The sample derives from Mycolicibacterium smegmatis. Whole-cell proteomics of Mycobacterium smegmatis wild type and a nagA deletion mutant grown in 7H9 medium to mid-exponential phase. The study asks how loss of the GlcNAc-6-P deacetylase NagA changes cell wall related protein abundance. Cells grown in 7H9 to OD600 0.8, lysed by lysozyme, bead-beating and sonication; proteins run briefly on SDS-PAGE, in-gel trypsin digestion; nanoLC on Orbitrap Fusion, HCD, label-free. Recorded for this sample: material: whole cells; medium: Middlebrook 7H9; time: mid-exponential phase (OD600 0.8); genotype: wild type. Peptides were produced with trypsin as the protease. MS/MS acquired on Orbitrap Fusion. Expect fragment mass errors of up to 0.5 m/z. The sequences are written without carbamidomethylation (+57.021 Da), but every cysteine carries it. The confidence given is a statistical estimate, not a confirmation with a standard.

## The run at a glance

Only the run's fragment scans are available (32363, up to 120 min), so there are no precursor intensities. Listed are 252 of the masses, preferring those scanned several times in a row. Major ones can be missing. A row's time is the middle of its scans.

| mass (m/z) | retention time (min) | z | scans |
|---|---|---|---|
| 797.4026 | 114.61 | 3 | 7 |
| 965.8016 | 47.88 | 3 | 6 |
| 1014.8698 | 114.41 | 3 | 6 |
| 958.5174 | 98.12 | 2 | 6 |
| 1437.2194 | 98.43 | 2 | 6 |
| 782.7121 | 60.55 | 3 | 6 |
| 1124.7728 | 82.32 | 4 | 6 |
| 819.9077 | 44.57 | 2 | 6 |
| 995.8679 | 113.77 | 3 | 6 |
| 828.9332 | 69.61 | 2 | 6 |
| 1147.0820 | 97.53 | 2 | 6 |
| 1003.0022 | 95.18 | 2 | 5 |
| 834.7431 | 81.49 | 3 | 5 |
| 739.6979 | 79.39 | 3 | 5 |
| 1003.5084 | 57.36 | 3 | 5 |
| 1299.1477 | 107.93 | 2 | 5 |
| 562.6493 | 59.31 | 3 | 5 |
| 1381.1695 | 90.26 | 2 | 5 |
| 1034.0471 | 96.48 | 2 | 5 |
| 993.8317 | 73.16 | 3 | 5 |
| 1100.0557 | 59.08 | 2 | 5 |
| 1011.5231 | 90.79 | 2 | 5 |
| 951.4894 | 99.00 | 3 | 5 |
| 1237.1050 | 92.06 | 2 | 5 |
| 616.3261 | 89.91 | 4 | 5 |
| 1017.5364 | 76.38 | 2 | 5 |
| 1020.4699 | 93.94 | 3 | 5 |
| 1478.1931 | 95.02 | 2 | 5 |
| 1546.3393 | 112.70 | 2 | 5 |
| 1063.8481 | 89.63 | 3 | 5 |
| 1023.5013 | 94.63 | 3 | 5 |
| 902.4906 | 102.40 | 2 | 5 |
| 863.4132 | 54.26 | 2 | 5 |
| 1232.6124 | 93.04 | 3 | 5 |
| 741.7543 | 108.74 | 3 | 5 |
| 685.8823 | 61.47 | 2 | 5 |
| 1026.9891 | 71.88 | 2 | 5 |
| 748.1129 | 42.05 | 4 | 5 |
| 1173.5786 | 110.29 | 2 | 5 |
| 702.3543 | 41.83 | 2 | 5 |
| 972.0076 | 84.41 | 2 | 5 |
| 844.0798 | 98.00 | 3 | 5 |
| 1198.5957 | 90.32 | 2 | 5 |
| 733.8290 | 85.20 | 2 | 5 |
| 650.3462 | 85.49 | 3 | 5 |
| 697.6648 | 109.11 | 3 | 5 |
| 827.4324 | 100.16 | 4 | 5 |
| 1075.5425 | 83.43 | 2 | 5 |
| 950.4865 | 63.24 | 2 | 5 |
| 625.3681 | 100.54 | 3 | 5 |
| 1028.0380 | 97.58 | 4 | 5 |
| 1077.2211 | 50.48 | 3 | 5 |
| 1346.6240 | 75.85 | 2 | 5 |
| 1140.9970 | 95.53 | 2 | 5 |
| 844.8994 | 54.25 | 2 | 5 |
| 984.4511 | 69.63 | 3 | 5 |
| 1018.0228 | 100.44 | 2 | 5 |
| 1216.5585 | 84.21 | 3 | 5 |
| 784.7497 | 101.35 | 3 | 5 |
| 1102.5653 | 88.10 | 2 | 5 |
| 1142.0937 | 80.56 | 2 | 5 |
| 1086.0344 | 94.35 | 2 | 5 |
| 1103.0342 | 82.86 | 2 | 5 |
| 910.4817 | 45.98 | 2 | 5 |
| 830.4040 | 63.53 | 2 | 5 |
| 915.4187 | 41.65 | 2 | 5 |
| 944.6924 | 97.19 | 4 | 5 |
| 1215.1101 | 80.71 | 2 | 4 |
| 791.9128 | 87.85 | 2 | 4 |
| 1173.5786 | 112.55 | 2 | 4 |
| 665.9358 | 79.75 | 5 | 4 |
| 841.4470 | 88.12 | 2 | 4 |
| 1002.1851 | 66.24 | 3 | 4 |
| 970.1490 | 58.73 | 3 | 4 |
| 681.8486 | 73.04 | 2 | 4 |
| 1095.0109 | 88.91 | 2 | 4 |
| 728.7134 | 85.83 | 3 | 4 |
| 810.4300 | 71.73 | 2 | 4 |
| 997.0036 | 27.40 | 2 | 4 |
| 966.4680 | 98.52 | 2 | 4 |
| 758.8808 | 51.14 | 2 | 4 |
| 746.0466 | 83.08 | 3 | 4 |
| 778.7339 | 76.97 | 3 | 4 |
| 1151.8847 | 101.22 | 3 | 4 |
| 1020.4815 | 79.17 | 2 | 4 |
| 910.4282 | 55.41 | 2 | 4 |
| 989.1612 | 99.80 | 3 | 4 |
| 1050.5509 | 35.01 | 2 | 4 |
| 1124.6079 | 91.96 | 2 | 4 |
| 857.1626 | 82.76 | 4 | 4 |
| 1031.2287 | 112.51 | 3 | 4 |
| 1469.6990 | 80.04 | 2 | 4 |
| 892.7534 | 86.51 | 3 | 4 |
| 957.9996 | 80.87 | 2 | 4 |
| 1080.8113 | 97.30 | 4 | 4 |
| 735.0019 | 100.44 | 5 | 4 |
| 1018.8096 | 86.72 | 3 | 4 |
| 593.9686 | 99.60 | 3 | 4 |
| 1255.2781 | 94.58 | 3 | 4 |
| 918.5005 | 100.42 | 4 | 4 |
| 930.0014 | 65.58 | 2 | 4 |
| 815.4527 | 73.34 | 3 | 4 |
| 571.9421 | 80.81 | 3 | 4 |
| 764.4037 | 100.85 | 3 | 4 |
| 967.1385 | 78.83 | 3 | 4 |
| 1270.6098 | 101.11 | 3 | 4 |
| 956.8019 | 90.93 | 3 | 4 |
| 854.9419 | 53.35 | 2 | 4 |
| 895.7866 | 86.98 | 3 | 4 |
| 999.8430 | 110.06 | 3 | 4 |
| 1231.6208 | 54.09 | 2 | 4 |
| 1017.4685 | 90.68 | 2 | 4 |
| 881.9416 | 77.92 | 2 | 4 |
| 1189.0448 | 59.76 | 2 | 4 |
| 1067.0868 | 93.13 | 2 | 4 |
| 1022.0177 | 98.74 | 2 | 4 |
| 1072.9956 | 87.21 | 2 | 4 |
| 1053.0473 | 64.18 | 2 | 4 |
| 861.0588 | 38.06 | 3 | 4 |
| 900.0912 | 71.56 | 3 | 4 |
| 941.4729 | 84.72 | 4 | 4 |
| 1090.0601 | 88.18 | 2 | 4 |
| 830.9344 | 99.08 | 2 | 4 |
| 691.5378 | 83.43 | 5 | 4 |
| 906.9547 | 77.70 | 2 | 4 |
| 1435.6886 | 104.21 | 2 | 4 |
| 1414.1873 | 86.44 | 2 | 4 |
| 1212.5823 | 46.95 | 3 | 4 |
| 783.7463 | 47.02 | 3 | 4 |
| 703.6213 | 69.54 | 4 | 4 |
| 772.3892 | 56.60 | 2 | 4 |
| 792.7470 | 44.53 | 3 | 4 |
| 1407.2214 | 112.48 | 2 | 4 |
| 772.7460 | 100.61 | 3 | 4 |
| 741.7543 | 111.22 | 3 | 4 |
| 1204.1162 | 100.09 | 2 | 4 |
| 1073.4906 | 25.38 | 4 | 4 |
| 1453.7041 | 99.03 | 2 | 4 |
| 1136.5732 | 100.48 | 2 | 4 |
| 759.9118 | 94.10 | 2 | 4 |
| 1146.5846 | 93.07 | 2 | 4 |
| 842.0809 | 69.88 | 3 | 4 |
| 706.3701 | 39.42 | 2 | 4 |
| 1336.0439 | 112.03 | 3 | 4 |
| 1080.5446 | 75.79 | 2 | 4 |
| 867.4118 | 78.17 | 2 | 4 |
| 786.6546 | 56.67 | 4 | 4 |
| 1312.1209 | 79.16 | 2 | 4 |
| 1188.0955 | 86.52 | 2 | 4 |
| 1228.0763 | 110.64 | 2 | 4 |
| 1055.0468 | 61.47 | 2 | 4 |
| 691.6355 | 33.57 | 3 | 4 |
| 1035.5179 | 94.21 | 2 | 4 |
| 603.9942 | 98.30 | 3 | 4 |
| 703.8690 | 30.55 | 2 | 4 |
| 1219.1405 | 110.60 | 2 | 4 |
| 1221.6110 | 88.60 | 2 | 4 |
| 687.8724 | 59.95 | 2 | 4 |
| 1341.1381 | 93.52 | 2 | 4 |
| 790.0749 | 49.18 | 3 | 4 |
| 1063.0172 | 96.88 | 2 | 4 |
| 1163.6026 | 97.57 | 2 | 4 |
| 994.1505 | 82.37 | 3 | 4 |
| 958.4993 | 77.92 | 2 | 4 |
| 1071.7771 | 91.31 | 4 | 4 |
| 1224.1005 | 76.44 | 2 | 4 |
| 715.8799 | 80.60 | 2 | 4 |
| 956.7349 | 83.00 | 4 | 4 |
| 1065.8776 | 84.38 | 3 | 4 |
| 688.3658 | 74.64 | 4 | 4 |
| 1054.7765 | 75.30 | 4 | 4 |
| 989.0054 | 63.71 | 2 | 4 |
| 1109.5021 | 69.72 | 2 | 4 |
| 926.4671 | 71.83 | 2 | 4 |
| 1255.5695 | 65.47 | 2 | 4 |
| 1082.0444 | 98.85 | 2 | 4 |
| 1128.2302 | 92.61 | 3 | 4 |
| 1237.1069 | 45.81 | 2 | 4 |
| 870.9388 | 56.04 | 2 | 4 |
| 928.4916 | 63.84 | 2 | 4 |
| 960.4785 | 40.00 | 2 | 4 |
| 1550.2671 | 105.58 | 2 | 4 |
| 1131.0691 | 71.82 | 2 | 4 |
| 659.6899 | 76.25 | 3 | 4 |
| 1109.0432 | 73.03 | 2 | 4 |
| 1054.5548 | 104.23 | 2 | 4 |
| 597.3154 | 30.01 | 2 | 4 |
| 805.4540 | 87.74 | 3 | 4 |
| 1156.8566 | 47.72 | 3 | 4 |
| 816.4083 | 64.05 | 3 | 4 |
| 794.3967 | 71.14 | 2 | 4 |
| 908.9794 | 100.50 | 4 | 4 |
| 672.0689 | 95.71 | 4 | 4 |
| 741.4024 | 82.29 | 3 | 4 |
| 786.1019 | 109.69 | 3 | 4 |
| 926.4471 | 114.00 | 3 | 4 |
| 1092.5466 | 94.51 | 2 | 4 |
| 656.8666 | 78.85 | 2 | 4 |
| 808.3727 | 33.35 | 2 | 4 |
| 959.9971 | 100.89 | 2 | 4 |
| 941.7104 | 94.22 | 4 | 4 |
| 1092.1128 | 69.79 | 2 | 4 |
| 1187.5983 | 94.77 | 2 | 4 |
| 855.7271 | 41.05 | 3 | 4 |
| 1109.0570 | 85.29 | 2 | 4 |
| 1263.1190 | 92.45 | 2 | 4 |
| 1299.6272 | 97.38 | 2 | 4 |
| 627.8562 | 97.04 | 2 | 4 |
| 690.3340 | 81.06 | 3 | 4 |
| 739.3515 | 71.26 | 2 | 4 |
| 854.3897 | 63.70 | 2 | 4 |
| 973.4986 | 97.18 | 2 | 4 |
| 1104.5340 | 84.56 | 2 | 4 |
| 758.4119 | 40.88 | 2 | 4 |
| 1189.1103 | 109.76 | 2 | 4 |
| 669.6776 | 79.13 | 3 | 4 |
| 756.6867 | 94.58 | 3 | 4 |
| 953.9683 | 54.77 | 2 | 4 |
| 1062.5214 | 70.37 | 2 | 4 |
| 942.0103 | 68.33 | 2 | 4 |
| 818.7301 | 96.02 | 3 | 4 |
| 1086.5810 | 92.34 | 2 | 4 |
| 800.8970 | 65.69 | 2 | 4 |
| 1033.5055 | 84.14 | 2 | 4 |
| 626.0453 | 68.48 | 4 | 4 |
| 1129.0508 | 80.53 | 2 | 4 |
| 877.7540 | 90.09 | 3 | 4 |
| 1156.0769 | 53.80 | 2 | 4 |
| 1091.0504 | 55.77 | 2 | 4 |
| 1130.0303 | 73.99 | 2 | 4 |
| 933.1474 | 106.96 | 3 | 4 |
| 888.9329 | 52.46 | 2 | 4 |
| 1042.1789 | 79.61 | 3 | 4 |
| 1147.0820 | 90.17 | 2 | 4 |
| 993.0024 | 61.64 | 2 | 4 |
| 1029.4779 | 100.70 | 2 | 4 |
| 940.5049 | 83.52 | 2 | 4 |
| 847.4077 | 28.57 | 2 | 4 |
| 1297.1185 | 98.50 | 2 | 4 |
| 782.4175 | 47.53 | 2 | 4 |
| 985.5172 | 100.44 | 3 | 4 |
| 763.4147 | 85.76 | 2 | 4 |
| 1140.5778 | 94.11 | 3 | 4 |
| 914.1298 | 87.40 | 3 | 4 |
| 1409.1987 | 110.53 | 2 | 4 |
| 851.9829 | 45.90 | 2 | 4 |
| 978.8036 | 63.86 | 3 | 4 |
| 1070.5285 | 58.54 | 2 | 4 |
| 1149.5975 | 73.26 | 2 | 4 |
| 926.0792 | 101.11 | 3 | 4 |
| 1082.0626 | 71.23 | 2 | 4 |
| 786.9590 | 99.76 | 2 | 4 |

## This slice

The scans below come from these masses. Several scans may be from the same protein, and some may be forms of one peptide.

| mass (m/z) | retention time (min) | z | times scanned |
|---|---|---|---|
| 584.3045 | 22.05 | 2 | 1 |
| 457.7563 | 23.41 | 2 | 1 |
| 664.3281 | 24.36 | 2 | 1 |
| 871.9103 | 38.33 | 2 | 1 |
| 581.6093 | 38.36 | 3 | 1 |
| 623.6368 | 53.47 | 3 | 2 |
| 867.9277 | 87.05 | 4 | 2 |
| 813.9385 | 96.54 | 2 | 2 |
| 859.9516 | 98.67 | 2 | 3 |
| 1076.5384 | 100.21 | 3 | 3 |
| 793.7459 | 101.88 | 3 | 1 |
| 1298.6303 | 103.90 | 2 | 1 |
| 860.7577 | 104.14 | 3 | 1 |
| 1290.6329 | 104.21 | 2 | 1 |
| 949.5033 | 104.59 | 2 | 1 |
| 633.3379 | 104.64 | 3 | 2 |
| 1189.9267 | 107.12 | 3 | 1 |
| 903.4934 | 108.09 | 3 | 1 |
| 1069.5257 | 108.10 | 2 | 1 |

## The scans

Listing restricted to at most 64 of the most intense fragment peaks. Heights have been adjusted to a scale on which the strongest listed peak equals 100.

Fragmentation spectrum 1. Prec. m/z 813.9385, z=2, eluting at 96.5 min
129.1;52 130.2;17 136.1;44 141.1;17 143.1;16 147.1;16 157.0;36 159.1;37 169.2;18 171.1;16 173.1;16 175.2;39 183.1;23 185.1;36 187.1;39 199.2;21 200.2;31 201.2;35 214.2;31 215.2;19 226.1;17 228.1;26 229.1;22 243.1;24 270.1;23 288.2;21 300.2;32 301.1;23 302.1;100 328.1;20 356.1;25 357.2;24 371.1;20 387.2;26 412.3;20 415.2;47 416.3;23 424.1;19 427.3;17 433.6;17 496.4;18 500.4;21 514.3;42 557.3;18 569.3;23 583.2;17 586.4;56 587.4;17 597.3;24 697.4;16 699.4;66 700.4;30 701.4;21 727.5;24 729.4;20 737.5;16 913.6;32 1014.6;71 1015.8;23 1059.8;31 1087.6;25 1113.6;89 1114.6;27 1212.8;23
Explained peaks: 159.1 -> a2+; 169.2 -> b2-H2O+; 175.2 -> y1+; 187.1 -> b2+; 302.1 -> b3+; 387.2 -> a4+; 415.2 -> b4+; 496.4 -> b5-H2O+; 514.3 -> b5+; 557.3 -> y10++; 569.3 -> y5-NH3+; 586.4 -> y5+; 587.4 -> y5+ M+1; 699.4 -> y6+; 700.4 -> y6+ M+1; 913.6 -> y8+; 1014.6 -> y9+; 1015.8 -> y9+ M+1; 1113.6 -> y10+; 1114.6 -> y10+ M+1; 1212.8 -> y11+
Ranked matches: {"DADLVVTVDIPSINR": 0.99}

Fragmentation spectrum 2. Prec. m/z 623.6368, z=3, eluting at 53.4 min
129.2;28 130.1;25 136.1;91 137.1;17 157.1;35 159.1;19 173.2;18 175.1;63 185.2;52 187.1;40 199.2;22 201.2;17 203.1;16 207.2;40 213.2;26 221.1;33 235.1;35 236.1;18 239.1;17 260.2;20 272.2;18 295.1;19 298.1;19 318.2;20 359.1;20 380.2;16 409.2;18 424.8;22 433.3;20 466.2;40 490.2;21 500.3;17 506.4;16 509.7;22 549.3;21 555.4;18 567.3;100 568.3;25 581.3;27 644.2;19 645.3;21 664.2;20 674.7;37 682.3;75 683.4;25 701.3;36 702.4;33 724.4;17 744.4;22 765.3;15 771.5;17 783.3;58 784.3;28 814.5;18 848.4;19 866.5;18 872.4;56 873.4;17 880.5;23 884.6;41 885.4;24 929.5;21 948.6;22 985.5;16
Explained peaks: 136.1 -> immonium Y; 157.1 -> y1-H2O+; 175.1 -> y1+; 409.2 -> y3+; 466.2 -> y4+; 549.3 -> y5-H2O+; 567.3 -> y5+; 568.3 -> y5+ M+1; 581.3 -> b5+; 682.3 -> y6+; 683.4 -> y6+ M+1; 701.3 -> y13++; 744.4 -> b6+; 765.3 -> y7-H2O+ or b15-H2O++; 783.3 -> y7+; 784.3 -> y7+ M+1; 848.4 -> b16++; 872.4 -> b8+; 873.4 -> b8+ M+1; 884.6 -> y8+; 985.5 -> b9+
Ranked matches: {"VAHCLYAGLTTDTGSFR": 0.99}

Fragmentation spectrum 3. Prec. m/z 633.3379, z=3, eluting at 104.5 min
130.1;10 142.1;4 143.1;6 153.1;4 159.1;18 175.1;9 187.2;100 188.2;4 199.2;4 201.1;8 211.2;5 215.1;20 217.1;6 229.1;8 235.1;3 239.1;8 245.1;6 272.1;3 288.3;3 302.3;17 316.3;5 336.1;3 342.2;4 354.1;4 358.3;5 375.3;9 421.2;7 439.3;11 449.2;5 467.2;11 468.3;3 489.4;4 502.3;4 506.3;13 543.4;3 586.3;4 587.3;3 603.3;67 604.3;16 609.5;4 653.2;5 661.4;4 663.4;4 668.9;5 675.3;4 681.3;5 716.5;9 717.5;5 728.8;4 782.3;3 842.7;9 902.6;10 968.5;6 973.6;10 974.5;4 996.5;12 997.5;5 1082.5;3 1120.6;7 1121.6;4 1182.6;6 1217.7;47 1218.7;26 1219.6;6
Explained peaks: 159.1 -> immonium W; 175.1 -> y1+; 187.2 -> a2+; 215.1 -> b2+; 245.1 -> y2-NH3+; 302.3 -> y5++; 358.3 -> y3-NH3+; 375.3 -> y3+; 506.3 -> y4+; 603.3 -> y5+; 604.3 -> y5+ M+1; 609.5 -> y10++; 663.4 -> b6-H2O+; 668.9 -> y11-H2O++; 681.3 -> b6+; 716.5 -> y6+; 717.5 -> y6+ M+1; 842.7 -> y14++; 902.6 -> y7+; 973.6 -> y8+; 974.5 -> y8+ M+1; 996.5 -> b9+; 997.5 -> b9+ M+1; 1120.6 -> y9+; 1121.6 -> y9+ M+1; 1182.6 -> b10+; 1217.7 -> y10+; 1218.7 -> y10+ M+1
Ranked matches: {"TLLDTHPFAWLPMLSR": 0.99}

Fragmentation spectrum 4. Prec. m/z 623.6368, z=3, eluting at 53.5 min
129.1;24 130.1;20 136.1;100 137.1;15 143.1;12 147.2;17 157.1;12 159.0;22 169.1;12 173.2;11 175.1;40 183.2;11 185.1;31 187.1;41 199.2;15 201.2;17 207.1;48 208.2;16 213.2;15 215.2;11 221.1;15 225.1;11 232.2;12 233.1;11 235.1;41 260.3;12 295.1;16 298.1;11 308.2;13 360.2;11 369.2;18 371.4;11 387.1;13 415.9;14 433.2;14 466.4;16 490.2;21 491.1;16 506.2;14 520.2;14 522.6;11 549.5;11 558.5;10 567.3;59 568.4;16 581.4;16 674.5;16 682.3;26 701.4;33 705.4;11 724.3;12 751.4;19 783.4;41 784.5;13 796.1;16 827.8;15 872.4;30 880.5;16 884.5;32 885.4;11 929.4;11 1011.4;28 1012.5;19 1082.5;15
Same precursor as scan 2 and at about the same time. The peaks in common include that scan's b8+, y1+, y4+, y5+, y6+, y7+, y8+ and y13++.
Explained peaks: 136.1 -> immonium Y; 143.1 -> a2+; 157.1 -> y1-H2O+; 175.1 -> y1+; 308.2 -> b3+; 466.4 -> y4+; 567.3 -> y5+; 568.4 -> y5+ M+1; 581.4 -> b5+; 682.3 -> y6+; 701.4 -> y13++; 783.4 -> y7+; 784.5 -> y7+ M+1; 872.4 -> b8+; 884.5 -> y8+
Ranked matches: {"VAHCLYAGLTTDTGSFR": 0.99}

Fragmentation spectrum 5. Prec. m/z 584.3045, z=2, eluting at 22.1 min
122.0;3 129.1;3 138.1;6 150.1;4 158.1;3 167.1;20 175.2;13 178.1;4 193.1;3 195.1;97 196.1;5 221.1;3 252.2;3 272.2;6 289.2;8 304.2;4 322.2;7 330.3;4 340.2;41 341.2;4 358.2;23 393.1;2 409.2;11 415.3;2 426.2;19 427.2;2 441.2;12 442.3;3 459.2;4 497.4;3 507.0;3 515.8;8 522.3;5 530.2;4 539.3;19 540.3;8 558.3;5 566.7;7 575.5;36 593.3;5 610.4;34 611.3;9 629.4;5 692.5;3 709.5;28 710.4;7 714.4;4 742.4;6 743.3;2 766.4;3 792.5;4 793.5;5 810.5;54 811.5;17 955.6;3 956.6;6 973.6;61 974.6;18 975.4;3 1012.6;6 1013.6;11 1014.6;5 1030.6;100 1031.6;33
Explained peaks: 158.1 -> y1-NH3+; 167.1 -> a2+; 175.2 -> y1+; 195.1 -> b2+; 272.2 -> y2-NH3+; 289.2 -> y2+; 330.3 -> a3+; 340.2 -> b3-H2O+; 358.2 -> b3+; 409.2 -> y3-NH3+; 426.2 -> y3+; 427.2 -> y3+ M+1; 441.2 -> b4-H2O+; 442.3 -> b4-H2O+ M+1; 459.2 -> b4+; 515.8 -> y9++; 522.3 -> y4-NH3+; 539.3 -> y4+; 558.3 -> b5+; 575.5 -> p-H2O++; 593.3 -> y5-NH3+; 610.4 -> y5+; 629.4 -> b6+; 692.5 -> y6-NH3+; 709.5 -> y6+; 710.4 -> y6+ M+1; 714.4 -> a7+; 742.4 -> b7+; 743.3 -> b7+ M+1; 792.5 -> y7-H2O+; 793.5 -> y7-NH3+; 810.5 -> y7+; 811.5 -> y7+ M+1; 955.6 -> y8-H2O+; 956.6 -> y8-NH3+; 973.6 -> y8+; 974.6 -> y8+ M+1; 1012.6 -> y9-H2O+; 1013.6 -> y9-NH3+; 1014.6 -> y9-NH3+ M+1; 1030.6 -> y9+; 1031.6 -> y9+ M+1
Ranked matches: {"HGYTVALHNR": 0.99}

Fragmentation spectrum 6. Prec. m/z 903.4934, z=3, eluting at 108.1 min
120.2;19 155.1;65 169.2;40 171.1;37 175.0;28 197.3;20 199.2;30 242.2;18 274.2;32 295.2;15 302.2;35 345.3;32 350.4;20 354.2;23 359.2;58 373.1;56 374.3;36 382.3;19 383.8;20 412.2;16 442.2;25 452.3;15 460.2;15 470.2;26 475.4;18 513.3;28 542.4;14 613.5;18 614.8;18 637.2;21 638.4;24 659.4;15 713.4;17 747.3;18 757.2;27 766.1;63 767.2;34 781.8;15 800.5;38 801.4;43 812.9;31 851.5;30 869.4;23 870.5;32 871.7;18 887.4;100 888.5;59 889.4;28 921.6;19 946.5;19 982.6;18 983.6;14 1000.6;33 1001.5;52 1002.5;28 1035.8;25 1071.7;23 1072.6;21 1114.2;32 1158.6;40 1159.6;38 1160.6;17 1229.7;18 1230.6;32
Explained peaks: 120.2 -> immonium F; 171.1 -> a2+; 175.0 -> y1+; 199.2 -> b2+; 359.2 -> y3+; 452.3 -> b5-H2O+; 470.2 -> b5+; 637.2 -> y5+; 638.4 -> b13++; 766.1 -> y14++; 800.5 -> y6+; 851.5 -> b9-H2O+; 869.4 -> b9+ or y7-H2O+; 887.4 -> y7+; 888.5 -> y7+ M+1; 982.6 -> b10+ or y8-H2O+; 1000.6 -> y8+; 1071.7 -> y9+; 1158.6 -> y10+; 1229.7 -> y11+
Ranked matches: {"VVVTATQLGIPVPGFASALSYYDALR": 0.99}

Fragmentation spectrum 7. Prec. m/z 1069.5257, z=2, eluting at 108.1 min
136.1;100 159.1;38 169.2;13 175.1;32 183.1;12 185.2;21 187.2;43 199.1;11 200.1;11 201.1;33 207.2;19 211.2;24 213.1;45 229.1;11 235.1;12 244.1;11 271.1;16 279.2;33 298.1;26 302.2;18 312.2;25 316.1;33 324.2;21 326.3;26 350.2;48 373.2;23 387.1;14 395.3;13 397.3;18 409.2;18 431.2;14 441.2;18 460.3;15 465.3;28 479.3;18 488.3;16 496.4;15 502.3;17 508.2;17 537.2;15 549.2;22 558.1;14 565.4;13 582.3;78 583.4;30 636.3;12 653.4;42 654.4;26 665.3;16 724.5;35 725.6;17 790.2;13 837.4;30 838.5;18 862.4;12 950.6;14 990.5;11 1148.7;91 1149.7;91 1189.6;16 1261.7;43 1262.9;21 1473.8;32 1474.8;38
Explained peaks: 136.1 -> immonium Y; 159.1 -> a2+; 169.2 -> b2-H2O+; 175.1 -> y1+; 187.2 -> b2+; 350.2 -> b3+; 465.3 -> b4+; 508.2 -> a5+; 565.4 -> y4-NH3+; 582.3 -> y4+; 583.4 -> y4+ M+1; 636.3 -> y5-NH3+; 653.4 -> y5+; 665.3 -> b6+; 724.5 -> y6+; 725.6 -> y6+ M+1; 837.4 -> y7+; 838.5 -> y7+ M+1; 950.6 -> y8+; 990.5 -> b9+; 1148.7 -> y10+; 1261.7 -> y11+; 1262.9 -> y11+ M+1; 1473.8 -> y13+
Ranked matches: {"DAYDAEPDLPTLLAAPYFR": 0.99}

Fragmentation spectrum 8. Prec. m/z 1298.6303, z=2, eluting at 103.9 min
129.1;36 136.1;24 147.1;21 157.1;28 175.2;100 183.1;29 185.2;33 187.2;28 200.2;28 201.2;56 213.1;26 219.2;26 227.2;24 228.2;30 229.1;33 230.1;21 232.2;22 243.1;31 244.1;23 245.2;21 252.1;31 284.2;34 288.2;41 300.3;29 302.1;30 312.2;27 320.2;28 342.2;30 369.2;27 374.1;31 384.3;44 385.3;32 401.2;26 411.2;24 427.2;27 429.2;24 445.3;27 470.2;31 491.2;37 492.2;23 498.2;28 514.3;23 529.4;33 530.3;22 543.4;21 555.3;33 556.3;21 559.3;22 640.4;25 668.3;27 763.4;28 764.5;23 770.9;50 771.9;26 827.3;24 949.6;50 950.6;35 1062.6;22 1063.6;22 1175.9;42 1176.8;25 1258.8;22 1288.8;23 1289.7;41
Explained peaks: 136.1 -> immonium Y; 157.1 -> y1-H2O+; 175.2 -> y1+; 219.2 -> a2+; 229.1 -> b2-H2O+; 288.2 -> y2+; 384.3 -> b3+; 401.2 -> y3+; 498.2 -> b4+; 529.4 -> y4+; 555.3 -> b5+; 640.4 -> a6+; 668.3 -> b6+; 763.4 -> y6+; 949.6 -> y8+; 950.6 -> y8+ M+1; 1062.6 -> y9+; 1175.9 -> y20++ or y10+; 1289.7 -> p-H2O++
Ranked matches: {"M[Oxidation]VHNGIEYSDMQLIGEAYQLLR": 0.99}

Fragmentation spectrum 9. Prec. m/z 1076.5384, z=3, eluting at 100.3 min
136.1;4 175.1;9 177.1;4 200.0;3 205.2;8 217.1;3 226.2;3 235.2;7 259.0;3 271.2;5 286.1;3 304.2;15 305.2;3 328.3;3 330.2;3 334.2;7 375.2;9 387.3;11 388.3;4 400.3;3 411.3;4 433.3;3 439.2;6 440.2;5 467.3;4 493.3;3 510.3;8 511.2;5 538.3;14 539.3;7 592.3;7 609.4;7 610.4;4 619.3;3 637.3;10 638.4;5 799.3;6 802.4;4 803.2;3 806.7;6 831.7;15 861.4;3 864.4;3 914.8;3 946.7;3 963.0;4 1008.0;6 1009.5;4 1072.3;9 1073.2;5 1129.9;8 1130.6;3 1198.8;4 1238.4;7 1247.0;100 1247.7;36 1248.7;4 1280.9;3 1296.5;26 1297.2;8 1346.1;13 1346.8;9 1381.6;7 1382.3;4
Explained peaks: 136.1 -> immonium Y; 175.1 -> y1+; 177.1 -> a2+; 205.2 -> b2+; 286.1 -> b3-H2O+; 304.2 -> b3+; 387.3 -> y3+; 467.3 -> b4+; 510.3 -> a5+; 538.3 -> b5+; 619.3 -> b6-H2O+; 637.3 -> b6+; 638.4 -> b6+ M+1; 806.7 -> y14++; 831.7 -> y21+++; 1072.3 -> y18++; 1247.0 -> y21++; 1296.5 -> y22++; 1346.1 -> y23++
Ranked matches: {"GFVYAVVPHDEWSEARPEEVESIVDIVR": 0.90}

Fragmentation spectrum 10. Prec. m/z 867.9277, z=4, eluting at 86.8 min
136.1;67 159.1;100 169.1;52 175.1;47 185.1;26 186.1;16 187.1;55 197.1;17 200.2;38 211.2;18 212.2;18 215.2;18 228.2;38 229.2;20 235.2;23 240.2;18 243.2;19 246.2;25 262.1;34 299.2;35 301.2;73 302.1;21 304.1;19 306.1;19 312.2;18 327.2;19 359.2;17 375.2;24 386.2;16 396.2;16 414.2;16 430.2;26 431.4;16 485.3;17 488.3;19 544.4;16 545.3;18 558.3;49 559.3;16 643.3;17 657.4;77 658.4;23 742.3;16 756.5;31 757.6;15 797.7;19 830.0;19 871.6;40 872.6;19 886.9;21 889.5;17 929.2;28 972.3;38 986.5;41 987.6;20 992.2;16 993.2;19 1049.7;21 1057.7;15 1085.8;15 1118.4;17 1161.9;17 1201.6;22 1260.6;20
Explained peaks: 136.1 -> immonium Y; 159.1 -> a2+; 169.1 -> b2-H2O+; 175.1 -> y1+; 187.1 -> b2+; 228.2 -> y2-H2O+; 246.2 -> y2+; 301.2 -> b3+; 359.2 -> y3+; 386.2 -> a4+; 396.2 -> b4-H2O+; 414.2 -> b4+; 430.2 -> y4+; 485.3 -> b5+; 558.3 -> y5+; 559.3 -> y5+ M+1; 657.4 -> y6+; 658.4 -> y6+ M+1; 742.3 -> b8+; 756.5 -> y7+; 757.6 -> y7+ M+1; 871.6 -> y8+; 872.6 -> y8+ M+1; 986.5 -> y9+; 987.6 -> y9+ M+1; 1057.7 -> y10+; 1201.6 -> y12+
Ranked matches: {"SVNLASVASAFGGGGHPHAAGYSATGSADDVVQALAR": 0.90}

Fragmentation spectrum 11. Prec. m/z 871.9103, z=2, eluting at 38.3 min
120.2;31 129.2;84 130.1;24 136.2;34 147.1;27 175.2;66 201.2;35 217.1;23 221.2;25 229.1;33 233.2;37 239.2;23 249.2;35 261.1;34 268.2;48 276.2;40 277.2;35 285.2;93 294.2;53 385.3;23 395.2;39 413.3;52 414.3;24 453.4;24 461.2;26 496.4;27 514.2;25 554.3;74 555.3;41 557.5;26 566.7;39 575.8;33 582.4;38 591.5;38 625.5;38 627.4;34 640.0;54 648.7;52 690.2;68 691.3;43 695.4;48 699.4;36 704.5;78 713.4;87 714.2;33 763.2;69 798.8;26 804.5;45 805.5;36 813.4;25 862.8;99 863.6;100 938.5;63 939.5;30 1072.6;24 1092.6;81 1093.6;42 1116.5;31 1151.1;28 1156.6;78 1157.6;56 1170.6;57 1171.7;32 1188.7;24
Explained peaks: 120.2 -> immonium F; 276.2 -> b2+; 385.3 -> a3+; 395.2 -> b3-H2O+; 413.3 -> b3+; 496.4 -> b4-H2O+; 514.2 -> b4+; 627.4 -> b5+; 798.8 -> y14-H2O++; 813.4 -> b6+; 862.8 -> p-H2O++; 1072.6 -> b9+; 1116.5 -> y10+
Ranked matches: {"KFHTLWSGDHSEVEA": 0.99}

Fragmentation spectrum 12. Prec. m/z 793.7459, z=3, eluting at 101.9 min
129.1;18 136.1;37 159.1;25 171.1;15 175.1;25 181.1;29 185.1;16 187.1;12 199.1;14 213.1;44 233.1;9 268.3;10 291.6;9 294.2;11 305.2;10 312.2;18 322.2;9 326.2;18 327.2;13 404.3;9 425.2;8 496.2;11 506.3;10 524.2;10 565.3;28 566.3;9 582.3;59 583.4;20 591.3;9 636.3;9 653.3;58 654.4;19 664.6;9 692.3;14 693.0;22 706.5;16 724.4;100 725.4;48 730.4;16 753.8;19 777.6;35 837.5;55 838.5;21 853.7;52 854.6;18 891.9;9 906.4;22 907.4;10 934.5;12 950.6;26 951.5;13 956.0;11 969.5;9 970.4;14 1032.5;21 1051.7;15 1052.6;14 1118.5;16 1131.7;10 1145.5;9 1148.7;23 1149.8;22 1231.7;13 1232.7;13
Compared with scan 7, the neutral mass is about 241.18 Da heavier. The peaks in common include that scan's y1+, y4+, y5+, y6+, y7+, y8+ and y10+. Moved by the same mass: scan 7's b3+ to 591.3 (b5+ here), b6+ to 906.4 (b8+ here), b9+ to 1231.7 (b11+ here).
Explained peaks: 136.1 -> immonium Y; 175.1 -> y1+; 305.2 -> y2-NH3+; 322.2 -> y2+; 565.3 -> y4-NH3+; 566.3 -> y4-NH3+ M+1; 582.3 -> y4+; 583.4 -> y4+ M+1; 591.3 -> b5+; 636.3 -> y5-NH3+; 653.3 -> y5+; 654.4 -> y5+ M+1; 724.4 -> y6+; 725.4 -> y6+ M+1; 837.5 -> y7+; 838.5 -> y7+ M+1; 906.4 -> b8+; 907.4 -> b8+ M+1; 950.6 -> y8+; 951.5 -> y8+ M+1; 1051.7 -> y9+; 1118.5 -> b10+; 1148.7 -> y10+; 1231.7 -> b11+
Ranked matches: {"IKDAYDAEPDLPTLLAAPYFR": 0.99}

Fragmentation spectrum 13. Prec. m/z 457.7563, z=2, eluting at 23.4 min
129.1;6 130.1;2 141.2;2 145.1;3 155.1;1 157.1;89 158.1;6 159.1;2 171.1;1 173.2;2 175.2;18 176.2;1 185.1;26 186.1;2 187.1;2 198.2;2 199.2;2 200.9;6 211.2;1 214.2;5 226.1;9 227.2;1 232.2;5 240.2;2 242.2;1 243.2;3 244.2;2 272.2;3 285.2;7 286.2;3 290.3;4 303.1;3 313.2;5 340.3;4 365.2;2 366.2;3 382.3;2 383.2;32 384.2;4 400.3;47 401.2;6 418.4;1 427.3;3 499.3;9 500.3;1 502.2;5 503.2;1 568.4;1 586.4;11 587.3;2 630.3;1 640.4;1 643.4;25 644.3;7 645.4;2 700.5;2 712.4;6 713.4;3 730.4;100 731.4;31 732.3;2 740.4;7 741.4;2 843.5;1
Explained peaks: 157.1 -> a2+; 175.2 -> y1+; 185.1 -> b2+; 272.2 -> b3+; 303.1 -> y2+; 382.3 -> y3-H2O+; 383.2 -> y3-NH3+; 384.2 -> y3-NH3+ M+1; 400.3 -> y3+; 401.2 -> y3+ M+1; 499.3 -> y4+; 500.3 -> y4+ M+1; 586.4 -> y5+; 587.3 -> y5+ M+1; 643.4 -> y6+; 644.3 -> y6+ M+1; 712.4 -> y7-H2O+; 730.4 -> y7+; 731.4 -> y7+ M+1; 740.4 -> b8+; 741.4 -> b8+ M+1
Ranked matches: {"ALSGSVPQR": 0.99}

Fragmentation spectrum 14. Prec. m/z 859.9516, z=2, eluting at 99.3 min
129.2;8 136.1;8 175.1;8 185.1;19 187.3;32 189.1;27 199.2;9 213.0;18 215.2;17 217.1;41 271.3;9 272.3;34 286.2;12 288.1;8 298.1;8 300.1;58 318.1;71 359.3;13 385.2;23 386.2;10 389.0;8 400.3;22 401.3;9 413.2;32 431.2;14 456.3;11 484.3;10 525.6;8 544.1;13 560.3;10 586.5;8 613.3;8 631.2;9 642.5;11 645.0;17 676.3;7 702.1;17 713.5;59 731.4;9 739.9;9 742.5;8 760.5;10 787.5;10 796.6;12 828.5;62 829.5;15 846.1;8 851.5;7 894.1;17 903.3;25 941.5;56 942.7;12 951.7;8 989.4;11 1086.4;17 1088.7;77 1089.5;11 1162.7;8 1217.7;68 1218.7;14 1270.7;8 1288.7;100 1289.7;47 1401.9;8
Explained peaks: 175.1 -> y1+; 189.1 -> a2+; 199.2 -> b2-H2O+; 217.1 -> b2+; 272.3 -> y2+; 300.1 -> b3-H2O+; 318.1 -> b3+; 400.3 -> y3+; 413.2 -> b4-H2O+; 431.2 -> b4+; 484.3 -> b5-H2O+; 613.3 -> b6-H2O+; 642.5 -> y5+; 645.0 -> y11++; 713.5 -> y6+; 828.5 -> y7+; 829.5 -> y7+ M+1; 941.5 -> y8+; 942.7 -> y8+ M+1; 1088.7 -> y9+; 1089.5 -> y9+ M+1; 1162.7 -> a11+; 1217.7 -> y10+; 1218.7 -> y10+ M+1; 1270.7 -> y11-H2O+; 1288.7 -> y11+; 1289.7 -> y11+ M+1; 1401.9 -> y12+
Ranked matches: {"SETIAEFIDALEKPR": 0.99}

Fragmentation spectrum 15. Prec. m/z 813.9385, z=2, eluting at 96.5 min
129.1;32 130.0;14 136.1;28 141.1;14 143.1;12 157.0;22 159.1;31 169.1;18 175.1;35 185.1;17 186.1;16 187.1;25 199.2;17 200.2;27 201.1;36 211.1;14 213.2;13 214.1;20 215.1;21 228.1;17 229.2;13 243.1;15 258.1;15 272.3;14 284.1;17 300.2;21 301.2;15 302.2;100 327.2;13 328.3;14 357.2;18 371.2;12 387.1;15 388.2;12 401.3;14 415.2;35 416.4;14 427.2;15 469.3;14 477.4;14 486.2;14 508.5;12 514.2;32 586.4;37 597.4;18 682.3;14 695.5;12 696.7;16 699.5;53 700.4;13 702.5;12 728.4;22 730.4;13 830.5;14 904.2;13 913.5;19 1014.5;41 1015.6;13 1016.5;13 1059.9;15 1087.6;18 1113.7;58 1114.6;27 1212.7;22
The same precursor as scan 1 and at about the same time. Recurring here: scan 1's b5+, y1+, y5+, y6+, y8+, y9+, y10+ and y11+.
Explained peaks: 159.1 -> a2+; 169.1 -> b2-H2O+; 175.1 -> y1+; 187.1 -> b2+; 284.1 -> b3-H2O+; 302.2 -> b3+; 387.1 -> a4+; 415.2 -> b4+; 486.2 -> a5+; 514.2 -> b5+; 586.4 -> y5+; 699.5 -> y6+; 700.4 -> y6+ M+1; 913.5 -> y8+; 1014.5 -> y9+; 1015.6 -> y9+ M+1; 1113.7 -> y10+; 1114.6 -> y10+ M+1; 1212.7 -> y11+
Ranked matches: {"DADLVVTVDIPSINR": 0.99}

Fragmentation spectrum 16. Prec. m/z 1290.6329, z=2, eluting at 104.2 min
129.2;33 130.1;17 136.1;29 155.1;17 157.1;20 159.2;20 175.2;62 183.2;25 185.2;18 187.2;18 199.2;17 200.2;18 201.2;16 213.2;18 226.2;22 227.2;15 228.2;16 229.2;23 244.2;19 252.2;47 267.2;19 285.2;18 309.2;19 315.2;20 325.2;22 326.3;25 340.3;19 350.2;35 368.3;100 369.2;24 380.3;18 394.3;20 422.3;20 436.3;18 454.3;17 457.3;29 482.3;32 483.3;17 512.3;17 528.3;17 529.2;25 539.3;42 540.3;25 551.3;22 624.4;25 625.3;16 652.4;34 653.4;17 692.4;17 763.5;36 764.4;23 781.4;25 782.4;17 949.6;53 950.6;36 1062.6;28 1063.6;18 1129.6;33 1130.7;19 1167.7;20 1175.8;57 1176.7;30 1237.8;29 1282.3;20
Compared with scan 8, this peptide measures about 15.99 Da lighter. Shared peaks include that scan's y1+, y6+, y8+ and y9+. Moved by the same mass: that scan's b3+ to 368.3, b4+ to 482.3, b5+ to 539.3, b6+ to 652.4.
Explained peaks: 136.1 -> immonium Y; 157.1 -> y1-H2O+; 175.2 -> y1+; 213.2 -> b2-H2O+; 340.3 -> a3+; 350.2 -> b3-H2O+; 368.3 -> b3+; 369.2 -> b3+ M+1; 454.3 -> a4+; 482.3 -> b4+; 539.3 -> b5+; 624.4 -> a6+; 652.4 -> b6+; 653.4 -> b6+ M+1; 692.4 -> y5+; 763.5 -> y6+; 781.4 -> b7+; 949.6 -> y8+; 950.6 -> y8+ M+1; 1062.6 -> y9+; 1063.6 -> y9+ M+1; 1129.6 -> b10-NH3+; 1130.7 -> b10-NH3+ M+1; 1175.8 -> y10+ or y20++
Ranked matches: {"MVHNGIEYSDMQLIGEAYQLLR": 0.99}

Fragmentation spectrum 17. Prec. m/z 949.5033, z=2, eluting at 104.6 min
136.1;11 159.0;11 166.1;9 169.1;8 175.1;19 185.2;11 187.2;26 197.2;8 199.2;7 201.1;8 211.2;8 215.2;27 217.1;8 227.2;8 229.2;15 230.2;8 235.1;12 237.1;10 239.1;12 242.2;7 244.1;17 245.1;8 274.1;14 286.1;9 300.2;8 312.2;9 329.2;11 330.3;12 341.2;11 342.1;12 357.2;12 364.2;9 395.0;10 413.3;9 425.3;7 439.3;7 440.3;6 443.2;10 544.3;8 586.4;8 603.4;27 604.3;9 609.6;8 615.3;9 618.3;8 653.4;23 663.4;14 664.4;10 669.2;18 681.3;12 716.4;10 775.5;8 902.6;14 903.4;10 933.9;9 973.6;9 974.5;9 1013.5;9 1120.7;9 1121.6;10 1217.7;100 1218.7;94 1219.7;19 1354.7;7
Same neutral mass as scan 3, at another charge and at about the same time. Recurring here: that scan's y1+, y5+, y6+, y7+, y8+, y9+, y10+ and y10++.
Explained peaks: 159.0 -> immonium W; 175.1 -> y1+; 187.2 -> a2+; 197.2 -> b2-H2O+; 215.2 -> b2+; 244.1 -> y2-H2O+; 300.2 -> a3+; 357.2 -> y3-H2O+; 425.3 -> b4-H2O+; 443.2 -> b4+; 544.3 -> b5+; 586.4 -> y5-NH3+; 603.4 -> y5+; 604.3 -> y5+ M+1; 609.6 -> y10++; 653.4 -> a6+; 663.4 -> b6-H2O+; 681.3 -> b6+; 716.4 -> y6+; 902.6 -> y7+; 903.4 -> y7+ M+1; 973.6 -> y8+; 1120.7 -> y9+; 1217.7 -> y10+; 1218.7 -> y10+ M+1; 1354.7 -> y11+
Ranked matches: {"TLLDTHPFAWLPMLSR": 0.99}

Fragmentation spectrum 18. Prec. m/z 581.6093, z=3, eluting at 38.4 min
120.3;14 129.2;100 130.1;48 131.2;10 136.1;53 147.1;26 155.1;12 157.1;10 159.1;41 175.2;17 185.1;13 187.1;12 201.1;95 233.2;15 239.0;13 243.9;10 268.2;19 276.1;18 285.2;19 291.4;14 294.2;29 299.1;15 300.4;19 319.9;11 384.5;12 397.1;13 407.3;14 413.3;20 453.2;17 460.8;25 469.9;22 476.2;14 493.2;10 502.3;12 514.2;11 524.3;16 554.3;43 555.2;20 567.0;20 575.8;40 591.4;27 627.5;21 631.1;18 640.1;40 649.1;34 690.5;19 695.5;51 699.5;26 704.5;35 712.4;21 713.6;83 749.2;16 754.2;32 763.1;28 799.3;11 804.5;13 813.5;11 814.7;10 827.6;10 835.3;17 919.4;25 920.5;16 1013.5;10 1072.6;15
Same neutral mass as scan 11, at another charge and at about the same time. Shared peaks include that scan's b2+, b3+, b4+, b5+, b6+ and b9+.
Explained peaks: 120.3 -> immonium F; 159.1 -> immonium W; 276.1 -> b2+; 407.3 -> b6++; 413.3 -> b3+; 514.2 -> b4+; 575.8 -> p-H2O+++; 627.5 -> b5+; 649.1 -> b11++; 704.5 -> b12-H2O++; 713.6 -> b12++; 763.1 -> b13++; 813.5 -> b6+; 827.6 -> b14++; 1072.6 -> b9+
Ranked matches: {"KFHTLWSGDHSEVEA": 0.99}

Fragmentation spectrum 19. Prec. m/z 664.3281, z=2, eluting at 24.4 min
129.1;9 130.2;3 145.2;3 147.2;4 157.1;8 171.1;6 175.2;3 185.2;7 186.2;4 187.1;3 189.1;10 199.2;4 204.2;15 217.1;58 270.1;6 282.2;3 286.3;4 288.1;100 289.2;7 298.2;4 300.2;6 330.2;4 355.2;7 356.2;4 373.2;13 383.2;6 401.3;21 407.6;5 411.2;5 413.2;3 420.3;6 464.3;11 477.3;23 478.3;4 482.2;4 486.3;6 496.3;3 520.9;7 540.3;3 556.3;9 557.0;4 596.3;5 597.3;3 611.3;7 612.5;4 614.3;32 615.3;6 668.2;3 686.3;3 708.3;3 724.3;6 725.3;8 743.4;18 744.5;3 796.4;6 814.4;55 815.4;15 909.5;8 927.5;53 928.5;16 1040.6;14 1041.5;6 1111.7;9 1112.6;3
Explained peaks: 129.1 -> y1-H2O+; 147.2 -> y1+; 189.1 -> a2+; 199.2 -> b2-H2O+; 204.2 -> y2+; 217.1 -> b2+; 270.1 -> b3-H2O+; 288.1 -> b3+; 373.2 -> a4+; 383.2 -> b4-H2O+; 401.3 -> b4+; 420.3 -> y4+; 464.3 -> y9++; 477.3 -> y5+; 478.3 -> y5+ M+1; 486.3 -> a5+; 496.3 -> b5-H2O+; 520.9 -> y10++; 556.3 -> y11++; 596.3 -> y6-H2O+; 614.3 -> y6+; 615.3 -> y6+ M+1; 725.3 -> y7-H2O+; 743.4 -> y7+; 744.5 -> y7+ M+1; 796.4 -> y8-H2O+; 814.4 -> y8+; 815.4 -> y8+ M+1; 909.5 -> y9-H2O+; 927.5 -> y9+; 928.5 -> y9+ M+1; 1040.6 -> y10+; 1041.5 -> y10+ M+1; 1111.7 -> y11+; 1112.6 -> y11+ M+1
Ranked matches: {"TDALLAEHGSEGK": 0.99}

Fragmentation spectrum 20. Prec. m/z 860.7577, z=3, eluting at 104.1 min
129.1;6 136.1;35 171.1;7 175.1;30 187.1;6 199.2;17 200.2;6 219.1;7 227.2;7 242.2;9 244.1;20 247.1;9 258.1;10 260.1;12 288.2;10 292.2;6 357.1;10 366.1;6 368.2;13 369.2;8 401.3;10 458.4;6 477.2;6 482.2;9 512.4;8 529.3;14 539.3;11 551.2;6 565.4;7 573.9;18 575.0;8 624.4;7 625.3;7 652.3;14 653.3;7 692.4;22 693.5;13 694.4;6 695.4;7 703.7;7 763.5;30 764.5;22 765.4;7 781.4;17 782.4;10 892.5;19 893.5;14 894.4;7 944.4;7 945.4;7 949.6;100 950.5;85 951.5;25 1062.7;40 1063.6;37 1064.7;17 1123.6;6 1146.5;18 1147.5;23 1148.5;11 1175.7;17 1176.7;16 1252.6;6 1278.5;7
The same neutral mass as scan 16, at another charge and at about the same time. Shared peaks include that scan's b5+, b6+, b7+, y1+, y5+, y6+, y8+ and y9+.
Explained peaks: 136.1 -> immonium Y; 175.1 -> y1+; 288.2 -> y2+; 368.2 -> b3+; 401.3 -> y3+; 482.2 -> b4+; 529.3 -> y4+; 539.3 -> b5+; 573.9 -> b10++; 624.4 -> a6+; 652.3 -> b6+; 653.3 -> b6+ M+1; 692.4 -> y5+; 693.5 -> y5+ M+1; 763.5 -> y6+; 781.4 -> b7+; 782.4 -> b7+ M+1; 892.5 -> y7+; 893.5 -> y7+ M+1; 944.4 -> b8+; 949.6 -> y8+; 1062.7 -> y9+; 1146.5 -> b10+; 1147.5 -> b20++; 1175.7 -> y10+; 1176.7 -> y10+ M+1
Ranked matches: {"MVHNGIEYSDMQLIGEAYQLLR": 0.99}

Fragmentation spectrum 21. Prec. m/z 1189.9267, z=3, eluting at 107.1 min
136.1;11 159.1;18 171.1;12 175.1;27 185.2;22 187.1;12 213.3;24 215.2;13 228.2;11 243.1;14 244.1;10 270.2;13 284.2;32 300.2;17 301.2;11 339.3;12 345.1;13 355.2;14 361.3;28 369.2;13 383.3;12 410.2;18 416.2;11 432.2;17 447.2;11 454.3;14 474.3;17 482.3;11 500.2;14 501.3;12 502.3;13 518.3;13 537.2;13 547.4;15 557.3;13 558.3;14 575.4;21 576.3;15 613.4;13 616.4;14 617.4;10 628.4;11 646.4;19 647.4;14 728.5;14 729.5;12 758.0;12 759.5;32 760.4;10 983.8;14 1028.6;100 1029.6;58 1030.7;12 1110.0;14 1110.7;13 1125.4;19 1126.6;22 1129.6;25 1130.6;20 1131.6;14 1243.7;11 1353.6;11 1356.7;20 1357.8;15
Explained peaks: 136.1 -> immonium Y; 159.1 -> immonium W; 175.1 -> y1+; 185.2 -> a2+; 213.3 -> b2+; 284.2 -> b3+; 361.3 -> y2+; 447.2 -> b4+; 474.3 -> y3+; 500.2 -> b5-H2O+; 518.3 -> b5+; 575.4 -> y4+; 628.4 -> b6-H2O+ or y5-H2O+; 646.4 -> y5+ or b6+; 759.5 -> y6+; 760.4 -> y6+ M+1; 1028.6 -> y9+; 1029.6 -> y9+ M+1; 1129.6 -> y10+; 1130.6 -> y10+ M+1; 1356.7 -> y12+; 1357.8 -> y12+ M+1
Ranked matches: {"IVAYAQGFNQIQAGSAEYNWNLTPGDLATIWR": 0.90}

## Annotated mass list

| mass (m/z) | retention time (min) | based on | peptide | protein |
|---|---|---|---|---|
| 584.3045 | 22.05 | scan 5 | HGYTVALHNR | gnd |
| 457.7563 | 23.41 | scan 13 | ALSGSVPQR | gnd |
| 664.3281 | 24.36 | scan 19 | TDALLAEHGSEGK | gnd |
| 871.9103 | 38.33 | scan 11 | KFHTLWSGDHSEVEA | gnd |
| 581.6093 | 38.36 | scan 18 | KFHTLWSGDHSEVEA | gnd |
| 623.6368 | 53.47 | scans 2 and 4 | VAHCLYAGLTTDTGSFR | DHH family protein (A0QVM9) |
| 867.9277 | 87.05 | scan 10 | SVNLASVASAFGGGGHPHAAGYSATGSADDVVQALAR | DHH family protein (A0QVM9) |
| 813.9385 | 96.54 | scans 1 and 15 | DADLVVTVDIPSINR | DHH family protein (A0QVM9) |
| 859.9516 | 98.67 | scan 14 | SETIAEFIDALEKPR | gnd |
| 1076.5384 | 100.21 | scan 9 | GFVYAVVPHDEWSEARPEEVESIVDIVR | DHH family protein (A0QVM9) |
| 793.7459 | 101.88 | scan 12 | IKDAYDAEPDLPTLLAAPYFR | gnd |
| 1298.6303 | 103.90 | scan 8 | M[Oxidation]VHNGIEYSDMQLIGEAYQLLR | gnd |
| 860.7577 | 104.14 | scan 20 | MVHNGIEYSDMQLIGEAYQLLR | gnd |
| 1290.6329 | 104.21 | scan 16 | MVHNGIEYSDMQLIGEAYQLLR | gnd |
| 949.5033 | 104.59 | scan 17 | TLLDTHPFAWLPMLSR | DHH family protein (A0QVM9) |
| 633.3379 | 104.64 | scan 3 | TLLDTHPFAWLPMLSR | DHH family protein (A0QVM9) |
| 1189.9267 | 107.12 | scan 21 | IVAYAQGFNQIQAGSAEYNWNLTPGDLATIWR | gnd |
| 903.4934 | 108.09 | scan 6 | VVVTATQLGIPVPGFASALSYYDALR | gnd |
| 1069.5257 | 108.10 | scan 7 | DAYDAEPDLPTLLAAPYFR | gnd |

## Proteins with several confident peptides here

- Scans 1, 2, 3, 4, 9, 10, 15 and 17: 5 peptides of DHH family protein (MSMEG_2630, A0QVM9). These scans cover residues 102-116, 174-190, 216-231, 247-274 and 301-337 of its 340 residues.
- Scans 5, 6, 7, 8, 11, 12, 13, 14, 16, 18, 19, 20 and 21: 10 peptides of 6-phosphogluconate dehydrogenase, decarboxylating (gnd, A0QYE7). These scans cover residues 35-44, 49-61, 65-79, 194-215, 299-307, 341-372, 385-405, 418-443 and 474-488 of its 488 residues.